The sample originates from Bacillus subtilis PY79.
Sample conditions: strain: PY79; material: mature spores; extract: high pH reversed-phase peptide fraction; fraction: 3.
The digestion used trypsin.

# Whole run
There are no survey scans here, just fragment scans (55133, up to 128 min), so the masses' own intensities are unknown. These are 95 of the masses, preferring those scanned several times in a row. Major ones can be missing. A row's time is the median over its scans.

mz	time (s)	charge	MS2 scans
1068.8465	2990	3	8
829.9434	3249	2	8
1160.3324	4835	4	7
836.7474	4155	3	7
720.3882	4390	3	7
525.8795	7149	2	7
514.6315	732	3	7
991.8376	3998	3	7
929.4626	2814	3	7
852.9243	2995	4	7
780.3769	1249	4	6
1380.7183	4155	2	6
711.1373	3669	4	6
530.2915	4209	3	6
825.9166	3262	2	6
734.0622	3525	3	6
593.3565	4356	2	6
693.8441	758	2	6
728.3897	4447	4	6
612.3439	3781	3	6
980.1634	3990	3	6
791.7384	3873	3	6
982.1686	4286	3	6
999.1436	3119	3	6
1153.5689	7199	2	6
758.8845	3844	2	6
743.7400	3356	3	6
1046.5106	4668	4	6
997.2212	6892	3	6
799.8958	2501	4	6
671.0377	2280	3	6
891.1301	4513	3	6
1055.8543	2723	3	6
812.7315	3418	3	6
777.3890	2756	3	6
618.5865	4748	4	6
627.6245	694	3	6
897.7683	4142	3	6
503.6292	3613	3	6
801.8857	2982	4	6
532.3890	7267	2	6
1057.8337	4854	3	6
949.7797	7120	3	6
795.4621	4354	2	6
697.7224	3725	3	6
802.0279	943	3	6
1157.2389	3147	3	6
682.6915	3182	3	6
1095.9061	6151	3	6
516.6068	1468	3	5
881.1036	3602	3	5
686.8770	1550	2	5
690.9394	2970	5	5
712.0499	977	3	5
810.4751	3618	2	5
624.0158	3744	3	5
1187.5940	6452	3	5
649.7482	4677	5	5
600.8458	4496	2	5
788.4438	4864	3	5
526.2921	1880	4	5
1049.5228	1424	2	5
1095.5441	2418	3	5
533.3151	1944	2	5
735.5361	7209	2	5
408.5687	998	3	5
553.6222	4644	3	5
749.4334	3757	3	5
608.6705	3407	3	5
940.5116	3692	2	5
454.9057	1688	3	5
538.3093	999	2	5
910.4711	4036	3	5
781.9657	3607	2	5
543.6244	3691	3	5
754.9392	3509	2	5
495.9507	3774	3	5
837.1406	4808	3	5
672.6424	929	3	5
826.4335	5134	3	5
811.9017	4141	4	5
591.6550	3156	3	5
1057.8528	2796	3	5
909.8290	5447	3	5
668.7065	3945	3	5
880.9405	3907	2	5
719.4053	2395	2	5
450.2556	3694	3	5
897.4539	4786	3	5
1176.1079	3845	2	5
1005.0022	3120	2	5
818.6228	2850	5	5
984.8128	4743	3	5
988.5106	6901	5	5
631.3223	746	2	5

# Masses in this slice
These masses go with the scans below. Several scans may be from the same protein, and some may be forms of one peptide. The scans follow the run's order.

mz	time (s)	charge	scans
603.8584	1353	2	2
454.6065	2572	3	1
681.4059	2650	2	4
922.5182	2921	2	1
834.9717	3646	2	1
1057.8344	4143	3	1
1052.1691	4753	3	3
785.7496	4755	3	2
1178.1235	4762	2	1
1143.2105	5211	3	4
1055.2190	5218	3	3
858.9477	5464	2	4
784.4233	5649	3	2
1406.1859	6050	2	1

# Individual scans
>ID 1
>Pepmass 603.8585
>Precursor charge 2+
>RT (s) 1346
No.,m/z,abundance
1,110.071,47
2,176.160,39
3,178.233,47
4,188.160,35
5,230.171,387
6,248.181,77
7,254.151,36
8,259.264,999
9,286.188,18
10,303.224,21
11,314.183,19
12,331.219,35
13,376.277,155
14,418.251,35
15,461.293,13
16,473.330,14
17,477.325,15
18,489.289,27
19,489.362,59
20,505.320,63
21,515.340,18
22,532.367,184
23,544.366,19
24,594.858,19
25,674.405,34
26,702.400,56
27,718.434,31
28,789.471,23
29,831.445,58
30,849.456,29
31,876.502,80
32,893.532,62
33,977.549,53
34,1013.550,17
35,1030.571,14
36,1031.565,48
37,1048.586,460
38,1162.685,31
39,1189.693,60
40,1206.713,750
Putative peptide: [TMT6plex]-TSANVEK[TMT6plex], fairly high, 90%
Source protein: Uncharacterized oxidoreductase YoxD (yoxD, P14802)
What each peak is:
376.277  y1
505.320  y2
718.434  y4
789.471  y5
876.502  y6
331.219  b1
418.251  b2
489.289  b3
702.400  b5
831.445  b6
303.224  a1
461.293  a3
674.405  a5
594.858  prec-H2O++
1206.713  prec
230.171  cleaved tag

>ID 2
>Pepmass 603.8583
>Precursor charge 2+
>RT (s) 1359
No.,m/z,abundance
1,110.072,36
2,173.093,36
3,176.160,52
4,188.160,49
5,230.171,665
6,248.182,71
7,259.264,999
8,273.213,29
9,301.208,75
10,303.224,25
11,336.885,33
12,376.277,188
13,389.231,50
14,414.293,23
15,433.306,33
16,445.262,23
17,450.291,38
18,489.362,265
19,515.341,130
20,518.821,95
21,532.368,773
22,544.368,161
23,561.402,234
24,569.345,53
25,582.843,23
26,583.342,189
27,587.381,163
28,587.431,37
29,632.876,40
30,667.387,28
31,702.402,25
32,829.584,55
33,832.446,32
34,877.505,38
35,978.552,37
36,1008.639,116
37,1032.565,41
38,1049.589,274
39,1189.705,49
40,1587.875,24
Putative peptide: [TMT6plex]-TSANVEK[TMT6plex], fairly high, 90%
Source protein: Uncharacterized oxidoreductase YoxD (yoxD, P14802)
What each peak is:
376.277  y1
702.402  b5
303.224  a1
230.171  cleaved tag

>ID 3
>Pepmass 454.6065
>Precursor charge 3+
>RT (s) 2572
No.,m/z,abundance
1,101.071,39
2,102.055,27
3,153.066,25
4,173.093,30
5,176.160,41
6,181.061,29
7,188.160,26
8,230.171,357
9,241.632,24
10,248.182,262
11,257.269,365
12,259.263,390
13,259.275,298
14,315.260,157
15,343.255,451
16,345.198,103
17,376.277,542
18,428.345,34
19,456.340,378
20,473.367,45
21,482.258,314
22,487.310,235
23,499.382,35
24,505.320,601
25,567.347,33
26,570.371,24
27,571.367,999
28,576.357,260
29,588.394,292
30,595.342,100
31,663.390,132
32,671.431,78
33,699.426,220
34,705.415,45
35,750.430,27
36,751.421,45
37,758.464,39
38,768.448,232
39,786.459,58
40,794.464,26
Putative peptide: [TMT6plex]-ILDQSAEK[TMT6plex], high, 99%
Source protein: Small ribosomal subunit protein uS10 (rpsJ, P21471)
What each peak is:
376.277  y1
505.320  y2
576.357  y3
663.390  y4
343.255  b1
456.340  b2
571.367  b3
699.426  b4
786.459  b5
487.310  y2-H2O
768.448  b5-H2O
315.260  a1
428.345  a2
671.431  a4
758.464  a5
101.071  Q immonium
102.055  E immonium
230.171  cleaved tag

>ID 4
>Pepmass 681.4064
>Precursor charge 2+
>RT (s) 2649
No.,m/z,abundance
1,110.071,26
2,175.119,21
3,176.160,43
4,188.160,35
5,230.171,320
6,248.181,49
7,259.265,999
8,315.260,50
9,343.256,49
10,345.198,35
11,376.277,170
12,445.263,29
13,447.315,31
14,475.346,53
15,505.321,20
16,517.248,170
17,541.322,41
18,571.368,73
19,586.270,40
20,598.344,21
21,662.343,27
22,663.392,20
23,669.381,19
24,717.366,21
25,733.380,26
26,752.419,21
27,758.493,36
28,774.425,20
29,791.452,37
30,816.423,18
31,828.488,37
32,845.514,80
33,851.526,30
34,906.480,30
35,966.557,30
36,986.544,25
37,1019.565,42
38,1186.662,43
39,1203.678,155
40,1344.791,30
The same neutral mass as scan 3, at another charge. Shared peaks include that scan's b1, b3, y1, y2 and y4.
Putative peptide: [TMT6plex]-ILDQSAEK[TMT6plex], fairly high, 95%
Source protein: Small ribosomal subunit protein uS10 (rpsJ, P21471)
What each peak is:
376.277  y1
505.321  y2
663.392  y4
791.452  y5
906.480  y6
1019.565  y7
343.256  b1
571.368  b3
986.544  b7
774.425  y5-NH3
315.260  a1
230.171  cleaved tag

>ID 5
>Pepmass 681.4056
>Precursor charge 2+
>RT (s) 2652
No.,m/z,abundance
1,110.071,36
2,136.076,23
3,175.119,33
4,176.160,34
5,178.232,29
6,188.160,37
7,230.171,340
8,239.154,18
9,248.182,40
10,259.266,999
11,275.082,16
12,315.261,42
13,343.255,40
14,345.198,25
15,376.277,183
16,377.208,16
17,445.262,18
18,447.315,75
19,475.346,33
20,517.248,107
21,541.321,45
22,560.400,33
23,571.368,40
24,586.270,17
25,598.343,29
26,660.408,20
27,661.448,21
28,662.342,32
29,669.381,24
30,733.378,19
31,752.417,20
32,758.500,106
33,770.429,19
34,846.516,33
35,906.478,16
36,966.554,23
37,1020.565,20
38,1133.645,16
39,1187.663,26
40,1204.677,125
Same neutral mass as scan 3, in a different charge state. The peaks in common include that scan's b1, b3 and y1.
Putative peptide: [TMT6plex]-ILDQSAEK[TMT6plex], medium, 80%; [TMT6plex]-LDLQASEK[TMT6plex], very low, 10%
The fragments do not clearly separate these candidates.
Source protein: Small ribosomal subunit protein uS10 (rpsJ, P21471), if the peptide is right
What each peak is for the leading candidate:
376.277  y1
906.478  y6
343.255  b1
571.368  b3
315.261  a1
230.171  cleaved tag

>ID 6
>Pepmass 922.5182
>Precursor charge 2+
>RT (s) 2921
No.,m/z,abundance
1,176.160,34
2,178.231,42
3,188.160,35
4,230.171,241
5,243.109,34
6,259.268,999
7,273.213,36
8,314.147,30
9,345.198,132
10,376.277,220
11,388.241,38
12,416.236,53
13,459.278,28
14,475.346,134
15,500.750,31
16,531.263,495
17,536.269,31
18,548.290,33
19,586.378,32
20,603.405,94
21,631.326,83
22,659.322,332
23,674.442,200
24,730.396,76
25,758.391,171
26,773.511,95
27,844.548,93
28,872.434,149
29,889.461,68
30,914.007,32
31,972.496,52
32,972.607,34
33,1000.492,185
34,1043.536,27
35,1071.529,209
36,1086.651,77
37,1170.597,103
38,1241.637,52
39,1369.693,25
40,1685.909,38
Putative peptide: [TMT6plex]-DADQVNQAVAQVK[TMT6plex], high, 99%
Source protein: Uncharacterized oxidoreductase YoxD (yoxD, P14802)
What each peak is:
376.277  y1
475.346  y2
603.405  y3
674.442  y4
773.511  y5
844.548  y6
972.607  y7
1086.651  y8
345.198  b1
416.236  b2
531.263  b3
659.322  b4
758.391  b5
872.434  b6
1000.492  b7
1071.529  b8
1170.597  b9
1241.637  b10
1369.693  b11
586.378  y3-NH3
388.241  a2
631.326  a4
730.396  a5
972.496  a7
1043.536  a8
914.007  prec-NH3++
243.109  internal-NQ
314.147  internal-NQA
230.171  cleaved tag

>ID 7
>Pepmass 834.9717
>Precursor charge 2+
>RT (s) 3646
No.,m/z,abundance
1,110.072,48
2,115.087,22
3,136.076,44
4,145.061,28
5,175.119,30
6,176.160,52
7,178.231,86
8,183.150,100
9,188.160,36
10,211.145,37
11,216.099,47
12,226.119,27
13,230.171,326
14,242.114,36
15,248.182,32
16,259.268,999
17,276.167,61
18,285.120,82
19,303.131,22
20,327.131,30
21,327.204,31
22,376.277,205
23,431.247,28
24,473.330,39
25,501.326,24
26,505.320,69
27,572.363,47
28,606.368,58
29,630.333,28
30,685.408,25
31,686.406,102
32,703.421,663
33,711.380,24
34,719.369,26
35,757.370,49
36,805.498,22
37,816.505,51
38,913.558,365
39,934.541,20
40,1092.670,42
Putative peptide: SGASVSGPIPLPTEK[TMT6plex], high, 99%
Source protein: Small ribosomal subunit protein uS10 (rpsJ, P21471)
What each peak is:
376.277  y1
505.320  y2
606.368  y3
703.421  y4
816.505  y5
913.558  y6
145.061  b2
216.099  b3
303.131  b4
685.408  y4-H2O
285.120  b4-H2O
183.150  internal-PI-CO
211.145  internal-PI
242.114  internal-SGP
230.171  cleaved tag

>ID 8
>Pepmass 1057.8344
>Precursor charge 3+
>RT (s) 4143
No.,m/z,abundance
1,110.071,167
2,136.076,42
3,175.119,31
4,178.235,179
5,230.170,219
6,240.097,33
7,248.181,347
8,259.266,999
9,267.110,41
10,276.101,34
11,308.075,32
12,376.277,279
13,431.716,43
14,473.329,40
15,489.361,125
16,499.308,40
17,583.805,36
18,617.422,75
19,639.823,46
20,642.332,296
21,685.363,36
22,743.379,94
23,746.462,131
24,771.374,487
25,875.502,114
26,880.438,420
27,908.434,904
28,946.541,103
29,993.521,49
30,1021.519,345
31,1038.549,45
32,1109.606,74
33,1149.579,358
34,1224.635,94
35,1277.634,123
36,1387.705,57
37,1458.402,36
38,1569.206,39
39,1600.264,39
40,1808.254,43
Putative peptide: [TMT6plex]-QSVDEHLQQC[Carbamidomethyl]MQAYDYAEEQLK[TMT6plex], fairly high, 90%
Source protein: Uncharacterized protein YtzC (ytzC, O32073)
What each peak is:
376.277  y1
489.361  y2
617.422  y3
746.462  y4
875.502  y5
946.541  y6
1109.606  y7
1224.635  y8
1387.705  y9
1038.549  b7
583.805  b8++
642.332  b4-NH3
771.374  b5-NH3
908.434  b6-NH3
1021.519  b7-NH3
1149.579  b8-NH3
1277.634  b9-NH3
267.110  internal-EH
110.071  H immonium
136.076  Y immonium
230.170  cleaved tag

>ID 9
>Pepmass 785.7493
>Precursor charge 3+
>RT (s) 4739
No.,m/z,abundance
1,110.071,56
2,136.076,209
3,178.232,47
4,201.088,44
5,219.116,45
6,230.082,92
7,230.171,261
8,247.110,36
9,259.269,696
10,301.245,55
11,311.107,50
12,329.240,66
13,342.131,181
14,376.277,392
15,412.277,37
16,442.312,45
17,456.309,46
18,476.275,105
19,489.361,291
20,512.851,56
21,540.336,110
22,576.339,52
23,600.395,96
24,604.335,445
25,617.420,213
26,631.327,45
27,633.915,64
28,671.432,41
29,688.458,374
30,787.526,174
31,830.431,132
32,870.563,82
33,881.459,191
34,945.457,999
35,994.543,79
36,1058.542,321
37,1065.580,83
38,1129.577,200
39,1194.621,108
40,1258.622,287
Putative peptide: [TMT6plex]-VM[Oxidation]QPEDLAEYM[Oxidation]VAQLK[TMT6plex], high, 99%
Source protein: Uncharacterized oxidoreductase YoxD (yoxD, P14802)
What each peak is:
376.277  y1
489.361  y2
617.420  y3
688.458  y4
787.526  y5
329.240  b1
476.275  b2
604.335  b3
830.431  b5
945.457  b6
1058.542  b7
1129.577  b8
1258.622  b9
600.395  y3-NH3
671.432  y4-NH3
870.563  y6-CH4SO
412.277  b2-CH4SO
540.336  b3-CH4SO
881.459  b6-CH4SO
994.543  b7-CH4SO
1065.580  b8-CH4SO
1194.621  b9-CH4SO
301.245  a1
576.339  a3
201.088  internal-AE
219.116  internal-M[Oxidation]V-CO
247.110  internal-M[Oxidation]V
311.107  internal-YM[Oxidation]
342.131  internal-PED
136.076  Y immonium
230.171  cleaved tag

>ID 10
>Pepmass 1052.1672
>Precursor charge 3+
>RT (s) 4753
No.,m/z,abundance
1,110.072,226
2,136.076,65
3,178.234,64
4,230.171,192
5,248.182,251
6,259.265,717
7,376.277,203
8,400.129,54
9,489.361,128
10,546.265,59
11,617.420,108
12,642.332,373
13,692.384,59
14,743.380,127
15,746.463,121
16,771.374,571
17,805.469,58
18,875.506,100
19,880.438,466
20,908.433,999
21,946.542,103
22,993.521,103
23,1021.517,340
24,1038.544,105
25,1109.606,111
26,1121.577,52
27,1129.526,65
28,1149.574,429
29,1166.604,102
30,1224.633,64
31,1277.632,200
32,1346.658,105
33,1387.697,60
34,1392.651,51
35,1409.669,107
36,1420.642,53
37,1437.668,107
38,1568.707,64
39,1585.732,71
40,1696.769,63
Putative peptide: not identified

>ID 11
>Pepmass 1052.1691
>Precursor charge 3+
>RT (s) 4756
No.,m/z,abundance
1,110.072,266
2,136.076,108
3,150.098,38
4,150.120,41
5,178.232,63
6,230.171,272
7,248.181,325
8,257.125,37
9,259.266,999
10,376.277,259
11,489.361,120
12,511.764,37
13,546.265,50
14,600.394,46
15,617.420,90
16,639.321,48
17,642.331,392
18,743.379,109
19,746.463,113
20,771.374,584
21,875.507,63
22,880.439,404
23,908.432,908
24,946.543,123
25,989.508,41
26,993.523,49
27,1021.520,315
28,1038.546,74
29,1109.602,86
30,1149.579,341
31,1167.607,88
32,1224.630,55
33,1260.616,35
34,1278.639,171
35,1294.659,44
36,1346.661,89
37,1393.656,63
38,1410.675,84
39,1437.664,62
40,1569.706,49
Putative peptide: none found

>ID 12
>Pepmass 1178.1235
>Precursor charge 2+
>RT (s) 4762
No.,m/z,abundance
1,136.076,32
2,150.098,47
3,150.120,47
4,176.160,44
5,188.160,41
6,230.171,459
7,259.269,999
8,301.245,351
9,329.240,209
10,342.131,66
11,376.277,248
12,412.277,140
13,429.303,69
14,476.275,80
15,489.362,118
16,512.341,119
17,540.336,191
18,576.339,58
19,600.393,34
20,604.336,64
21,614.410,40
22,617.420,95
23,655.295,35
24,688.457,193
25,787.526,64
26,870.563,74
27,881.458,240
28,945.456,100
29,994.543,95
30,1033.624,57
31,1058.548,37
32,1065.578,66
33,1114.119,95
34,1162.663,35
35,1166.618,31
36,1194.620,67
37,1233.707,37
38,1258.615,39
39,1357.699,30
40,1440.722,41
The same neutral mass as scan 9, in a different charge state and at about the same time. The peaks in common include scan 9's b6, b7, b9, y1, y2, y3, y4 and y5.
Putative peptide: [TMT6plex]-VM[Oxidation]QPEDLAEYM[Oxidation]VAQLK[TMT6plex], high, 99%
Source protein: Uncharacterized oxidoreductase YoxD (yoxD, P14802)
What each peak is:
376.277  y1
489.362  y2
617.420  y3
688.457  y4
787.526  y5
329.240  b1
476.275  b2
604.336  b3
945.456  b6
1058.548  b7
1258.615  b9
600.393  y3-NH3
870.563  y6-CH4SO
1033.624  y7-CH4SO
1162.663  y8-CH4SO
1233.707  y9-CH4SO
412.277  b2-CH4SO
540.336  b3-CH4SO
881.458  b6-CH4SO
994.543  b7-CH4SO
1065.578  b8-CH4SO
1194.620  b9-CH4SO
301.245  a1
576.339  a3
342.131  internal-PED
655.295  internal-PEDLAE
136.076  Y immonium
230.171  cleaved tag

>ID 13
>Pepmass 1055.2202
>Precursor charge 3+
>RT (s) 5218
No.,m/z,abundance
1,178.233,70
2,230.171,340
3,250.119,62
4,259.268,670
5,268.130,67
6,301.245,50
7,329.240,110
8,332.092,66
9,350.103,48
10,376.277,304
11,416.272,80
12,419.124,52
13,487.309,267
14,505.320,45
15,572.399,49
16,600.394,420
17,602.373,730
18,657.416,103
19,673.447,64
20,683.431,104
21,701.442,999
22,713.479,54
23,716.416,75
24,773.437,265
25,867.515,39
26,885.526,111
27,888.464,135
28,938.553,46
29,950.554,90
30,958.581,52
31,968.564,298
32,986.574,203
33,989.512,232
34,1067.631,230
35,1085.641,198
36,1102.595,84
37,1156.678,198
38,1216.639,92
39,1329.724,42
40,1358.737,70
Putative peptide: [TMT6plex]-VSALTPSTVASDM[Oxidation]SIELNLTDGNPEK[TMT6plex], high, 99%
Source protein: Uncharacterized oxidoreductase YoxD (yoxD, P14802)
What each peak is:
376.277  y1
505.320  y2
602.373  y3
716.416  y4
773.437  y5
888.464  y6
989.512  y7
1102.595  y8
1216.639  y9
1329.724  y10
329.240  b1
416.272  b2
487.309  b3
600.394  b4
701.442  b5
885.526  b7
986.574  b8
1085.641  b9
1156.678  b10
1358.737  b12
683.431  b5-H2O
867.515  b7-H2O
968.564  b8-H2O
1067.631  b9-H2O
301.245  a1
572.399  a4
673.447  a5
958.581  a8
332.092  internal-SDM[Oxidation]-H2O
350.103  internal-SDM[Oxidation]
230.171  cleaved tag

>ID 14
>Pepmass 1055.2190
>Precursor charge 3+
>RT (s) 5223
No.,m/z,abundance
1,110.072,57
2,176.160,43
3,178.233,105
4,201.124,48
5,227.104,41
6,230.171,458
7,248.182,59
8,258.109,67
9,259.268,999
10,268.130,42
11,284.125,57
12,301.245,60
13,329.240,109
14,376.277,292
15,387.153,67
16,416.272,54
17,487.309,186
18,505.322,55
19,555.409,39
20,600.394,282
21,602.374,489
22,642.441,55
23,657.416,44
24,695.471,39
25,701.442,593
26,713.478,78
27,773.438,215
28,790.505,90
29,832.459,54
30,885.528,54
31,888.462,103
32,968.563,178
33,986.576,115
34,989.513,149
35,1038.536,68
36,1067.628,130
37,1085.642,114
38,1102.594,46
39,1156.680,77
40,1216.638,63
The same precursor as scan 13 and at about the same time. Recurring here: scan 13's y1, y2, y3, y5, y6, y7, y8 and y9.
Putative peptide: [TMT6plex]-VSALTPSTVASDM[Oxidation]SIELNLTDGNPEK[TMT6plex], high, 99%
Source protein: Uncharacterized oxidoreductase YoxD (yoxD, P14802)
What each peak is:
376.277  y1
505.322  y2
602.374  y3
773.438  y5
888.462  y6
989.513  y7
1102.594  y8
1216.638  y9
329.240  b1
416.272  b2
487.309  b3
600.394  b4
701.442  b5
885.528  b7
986.576  b8
1085.642  b9
1156.680  b10
968.563  b8-H2O
1067.628  b9-H2O
301.245  a1
201.124  internal-TV
227.104  internal-PE
230.171  cleaved tag

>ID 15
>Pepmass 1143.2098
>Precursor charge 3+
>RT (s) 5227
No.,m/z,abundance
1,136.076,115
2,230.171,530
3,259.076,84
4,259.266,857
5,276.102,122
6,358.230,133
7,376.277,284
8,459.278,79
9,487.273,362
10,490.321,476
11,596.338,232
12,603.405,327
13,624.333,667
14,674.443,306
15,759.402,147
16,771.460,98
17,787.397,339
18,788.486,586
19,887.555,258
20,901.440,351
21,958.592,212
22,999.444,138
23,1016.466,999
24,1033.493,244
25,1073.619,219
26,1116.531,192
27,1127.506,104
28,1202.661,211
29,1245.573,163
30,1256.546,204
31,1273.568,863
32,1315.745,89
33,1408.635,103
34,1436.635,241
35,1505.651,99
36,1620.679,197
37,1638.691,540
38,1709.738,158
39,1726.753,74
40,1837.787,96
Putative peptide: [TMT6plex]-QEHYNDQEYSDAQM[Oxidation]QLEDAVNALNK[TMT6plex], high, 99%
Source protein: Uncharacterized protein YtzC (ytzC, O32073)
What each peak is:
376.277  y1
490.321  y2
603.405  y3
674.443  y4
788.486  y5
887.555  y6
958.592  y7
1073.619  y8
1202.661  y9
1315.745  y10
358.230  b1
487.273  b2
624.333  b3
787.397  b4
901.440  b5
1016.466  b6
1273.568  b8
1436.635  b9
1638.691  b11
1709.738  b12
1837.787  b13
771.460  y5-NH3
999.444  b6-NH3
1127.506  b7-NH3
1256.546  b8-NH3
1505.651  b10-H2O
1620.679  b11-H2O
459.278  a2
596.338  a3
759.402  a4
1245.573  a8
1408.635  a9
276.102  internal-QM[Oxidation]
136.076  Y immonium
230.171  cleaved tag

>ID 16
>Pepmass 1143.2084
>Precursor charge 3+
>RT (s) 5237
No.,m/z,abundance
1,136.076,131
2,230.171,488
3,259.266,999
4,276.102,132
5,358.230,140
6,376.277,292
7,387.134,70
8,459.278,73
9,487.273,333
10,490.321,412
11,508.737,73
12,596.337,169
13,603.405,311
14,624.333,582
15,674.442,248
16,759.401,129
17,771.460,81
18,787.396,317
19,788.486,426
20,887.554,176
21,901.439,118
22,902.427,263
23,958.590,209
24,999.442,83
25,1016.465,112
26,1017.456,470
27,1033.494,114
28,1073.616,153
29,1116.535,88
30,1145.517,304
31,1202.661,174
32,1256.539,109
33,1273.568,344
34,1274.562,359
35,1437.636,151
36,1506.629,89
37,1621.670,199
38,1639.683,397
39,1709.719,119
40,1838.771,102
Same precursor as scan 15 and at about the same time. Shared peaks include that scan's y2, y3, y4, y5, y6, y7, y8 and y9.
Putative peptide: [TMT6plex]-QEHYNDQEYSDAQM[Oxidation]QLEDAVNALNK[TMT6plex], high, 99%
Source protein: Uncharacterized protein YtzC (ytzC, O32073)
What each peak is:
376.277  y1
490.321  y2
603.405  y3
674.442  y4
788.486  y5
887.554  y6
958.590  y7
1073.616  y8
1202.661  y9
358.230  b1
487.273  b2
624.333  b3
787.396  b4
901.439  b5
1016.465  b6
508.737  b6++
1273.568  b8
1709.719  b12
771.460  y5-NH3
999.442  b6-NH3
1256.539  b8-NH3
1506.629  b10-NH3
1621.670  b11-NH3
459.278  a2
596.337  a3
759.401  a4
276.102  internal-QM[Oxidation]
136.076  Y immonium
230.171  cleaved tag
1274.562  b8 iso1

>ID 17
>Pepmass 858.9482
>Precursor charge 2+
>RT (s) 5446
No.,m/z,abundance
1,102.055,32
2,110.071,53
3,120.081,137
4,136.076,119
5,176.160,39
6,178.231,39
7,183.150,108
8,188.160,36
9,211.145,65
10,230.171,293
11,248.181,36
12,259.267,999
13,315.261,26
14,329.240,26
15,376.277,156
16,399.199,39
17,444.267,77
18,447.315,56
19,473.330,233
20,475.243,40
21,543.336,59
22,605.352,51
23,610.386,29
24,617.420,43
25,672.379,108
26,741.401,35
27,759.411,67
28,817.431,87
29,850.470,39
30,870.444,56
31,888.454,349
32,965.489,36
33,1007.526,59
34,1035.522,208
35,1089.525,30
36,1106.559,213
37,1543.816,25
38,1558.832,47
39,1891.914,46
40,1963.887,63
Putative peptide: unidentified

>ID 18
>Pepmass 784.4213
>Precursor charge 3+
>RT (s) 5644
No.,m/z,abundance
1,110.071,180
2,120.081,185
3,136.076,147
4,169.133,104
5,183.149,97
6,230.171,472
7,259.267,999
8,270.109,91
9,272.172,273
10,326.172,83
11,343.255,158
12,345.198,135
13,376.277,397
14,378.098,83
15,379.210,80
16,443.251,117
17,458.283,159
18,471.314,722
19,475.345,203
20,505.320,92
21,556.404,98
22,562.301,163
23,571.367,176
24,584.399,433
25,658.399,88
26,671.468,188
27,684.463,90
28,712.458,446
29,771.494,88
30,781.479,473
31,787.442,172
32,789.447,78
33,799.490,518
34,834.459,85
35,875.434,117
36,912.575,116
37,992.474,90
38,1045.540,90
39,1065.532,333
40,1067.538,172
Putative peptide: [TMT6plex]-LQLQSLQN[Deamidated]N[Deamidated]M[Oxidation]ILQHPLDV, very low, 35%; [TMT6plex]-LQLQSLQN[Deamidated]NM[Oxidation]ILQ[Deamidated]HPLDV, very low, 15%; [TMT6plex]-LQLQSLQ[Deamidated]N[Deamidated]NM[Oxidation]ILQHPLDV, very low, 10%; [TMT6plex]-LQLQSLQNN[Deamidated]M[Oxidation]ILQ[Deamidated]HPLDV, very low, 10%; anything else, very low, 30%
Same sequence; the site is what is uncertain.
Source protein: Uncharacterized protein YtzC (ytzC, O32073), if the peptide is right
What each peak is for the leading candidate:
443.251  y4
343.255  b1
471.314  b2
584.399  b3
712.458  b4
799.490  b5
912.575  b6
562.301  y5-H2O
875.434  y15-H2O++
781.479  b5-H2O
556.404  a3
684.463  a4
771.494  a5
326.172  internal-PLD
378.098  internal-N[Deamidated]N[Deamidated]M[Oxidation]
379.210  internal-LQH
110.071  H immonium
230.171  cleaved tag

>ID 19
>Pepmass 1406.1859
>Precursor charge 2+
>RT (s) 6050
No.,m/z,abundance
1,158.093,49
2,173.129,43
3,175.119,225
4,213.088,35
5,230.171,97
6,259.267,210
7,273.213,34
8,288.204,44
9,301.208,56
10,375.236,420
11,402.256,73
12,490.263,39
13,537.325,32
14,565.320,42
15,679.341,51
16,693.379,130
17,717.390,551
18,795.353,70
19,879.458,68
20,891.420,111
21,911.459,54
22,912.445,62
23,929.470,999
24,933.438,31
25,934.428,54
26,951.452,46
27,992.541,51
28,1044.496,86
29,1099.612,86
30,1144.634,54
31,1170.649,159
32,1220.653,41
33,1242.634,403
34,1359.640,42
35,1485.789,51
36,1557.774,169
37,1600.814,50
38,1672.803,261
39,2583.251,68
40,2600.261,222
Putative peptide: no reliable match

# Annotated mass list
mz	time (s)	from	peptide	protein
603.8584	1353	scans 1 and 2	[TMT6plex]-TSANVEK[TMT6plex]	yoxD
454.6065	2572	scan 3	[TMT6plex]-ILDQSAEK[TMT6plex]	rpsJ
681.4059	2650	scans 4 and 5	[TMT6plex]-ILDQSAEK[TMT6plex]	rpsJ
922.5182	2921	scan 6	[TMT6plex]-DADQVNQAVAQVK[TMT6plex]	yoxD
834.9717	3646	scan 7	SGASVSGPIPLPTEK[TMT6plex]	rpsJ
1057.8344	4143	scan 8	[TMT6plex]-QSVDEHLQQC[Carbamidomethyl]MQAYDYAEEQLK[TMT6plex]	ytzC
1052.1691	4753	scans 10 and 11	unassigned	-
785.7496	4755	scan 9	[TMT6plex]-VM[Oxidation]QPEDLAEYM[Oxidation]VAQLK[TMT6plex]	yoxD
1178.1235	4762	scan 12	[TMT6plex]-VM[Oxidation]QPEDLAEYM[Oxidation]VAQLK[TMT6plex]	yoxD
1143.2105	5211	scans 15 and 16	[TMT6plex]-QEHYNDQEYSDAQM[Oxidation]QLEDAVNALNK[TMT6plex]	ytzC
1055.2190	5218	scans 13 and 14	[TMT6plex]-VSALTPSTVASDM[Oxidation]SIELNLTDGNPEK[TMT6plex]	yoxD
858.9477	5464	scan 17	unassigned	-
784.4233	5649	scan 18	[TMT6plex]-LQLQSLQN[Deamidated]N[Deamidated]M[Oxidation]ILQHPLDV (only a guess)	ytzC, if the peptide is right
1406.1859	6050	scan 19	unassigned	-

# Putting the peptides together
- Scans 1, 2, 6, 9, 12, 13 and 14: 4 peptides of Uncharacterized oxidoreductase YoxD (yoxD, P14802). These scans cover residues 39-45, 66-78 and 180-221 of its 238 residues.
- Scans 3, 4 and 7: 2 peptides of Small ribosomal subunit protein uS10 (rpsJ, P21471). These scans cover residues 17-24 and 32-46 of its 102 residues. Scan 5 may belong here too.
- Scans 8, 15 and 16: 2 peptides of Uncharacterized protein YtzC (ytzC, O32073). These scans cover residues 5-26 and 31-55 of its 90 residues. Scan 18 may belong here too.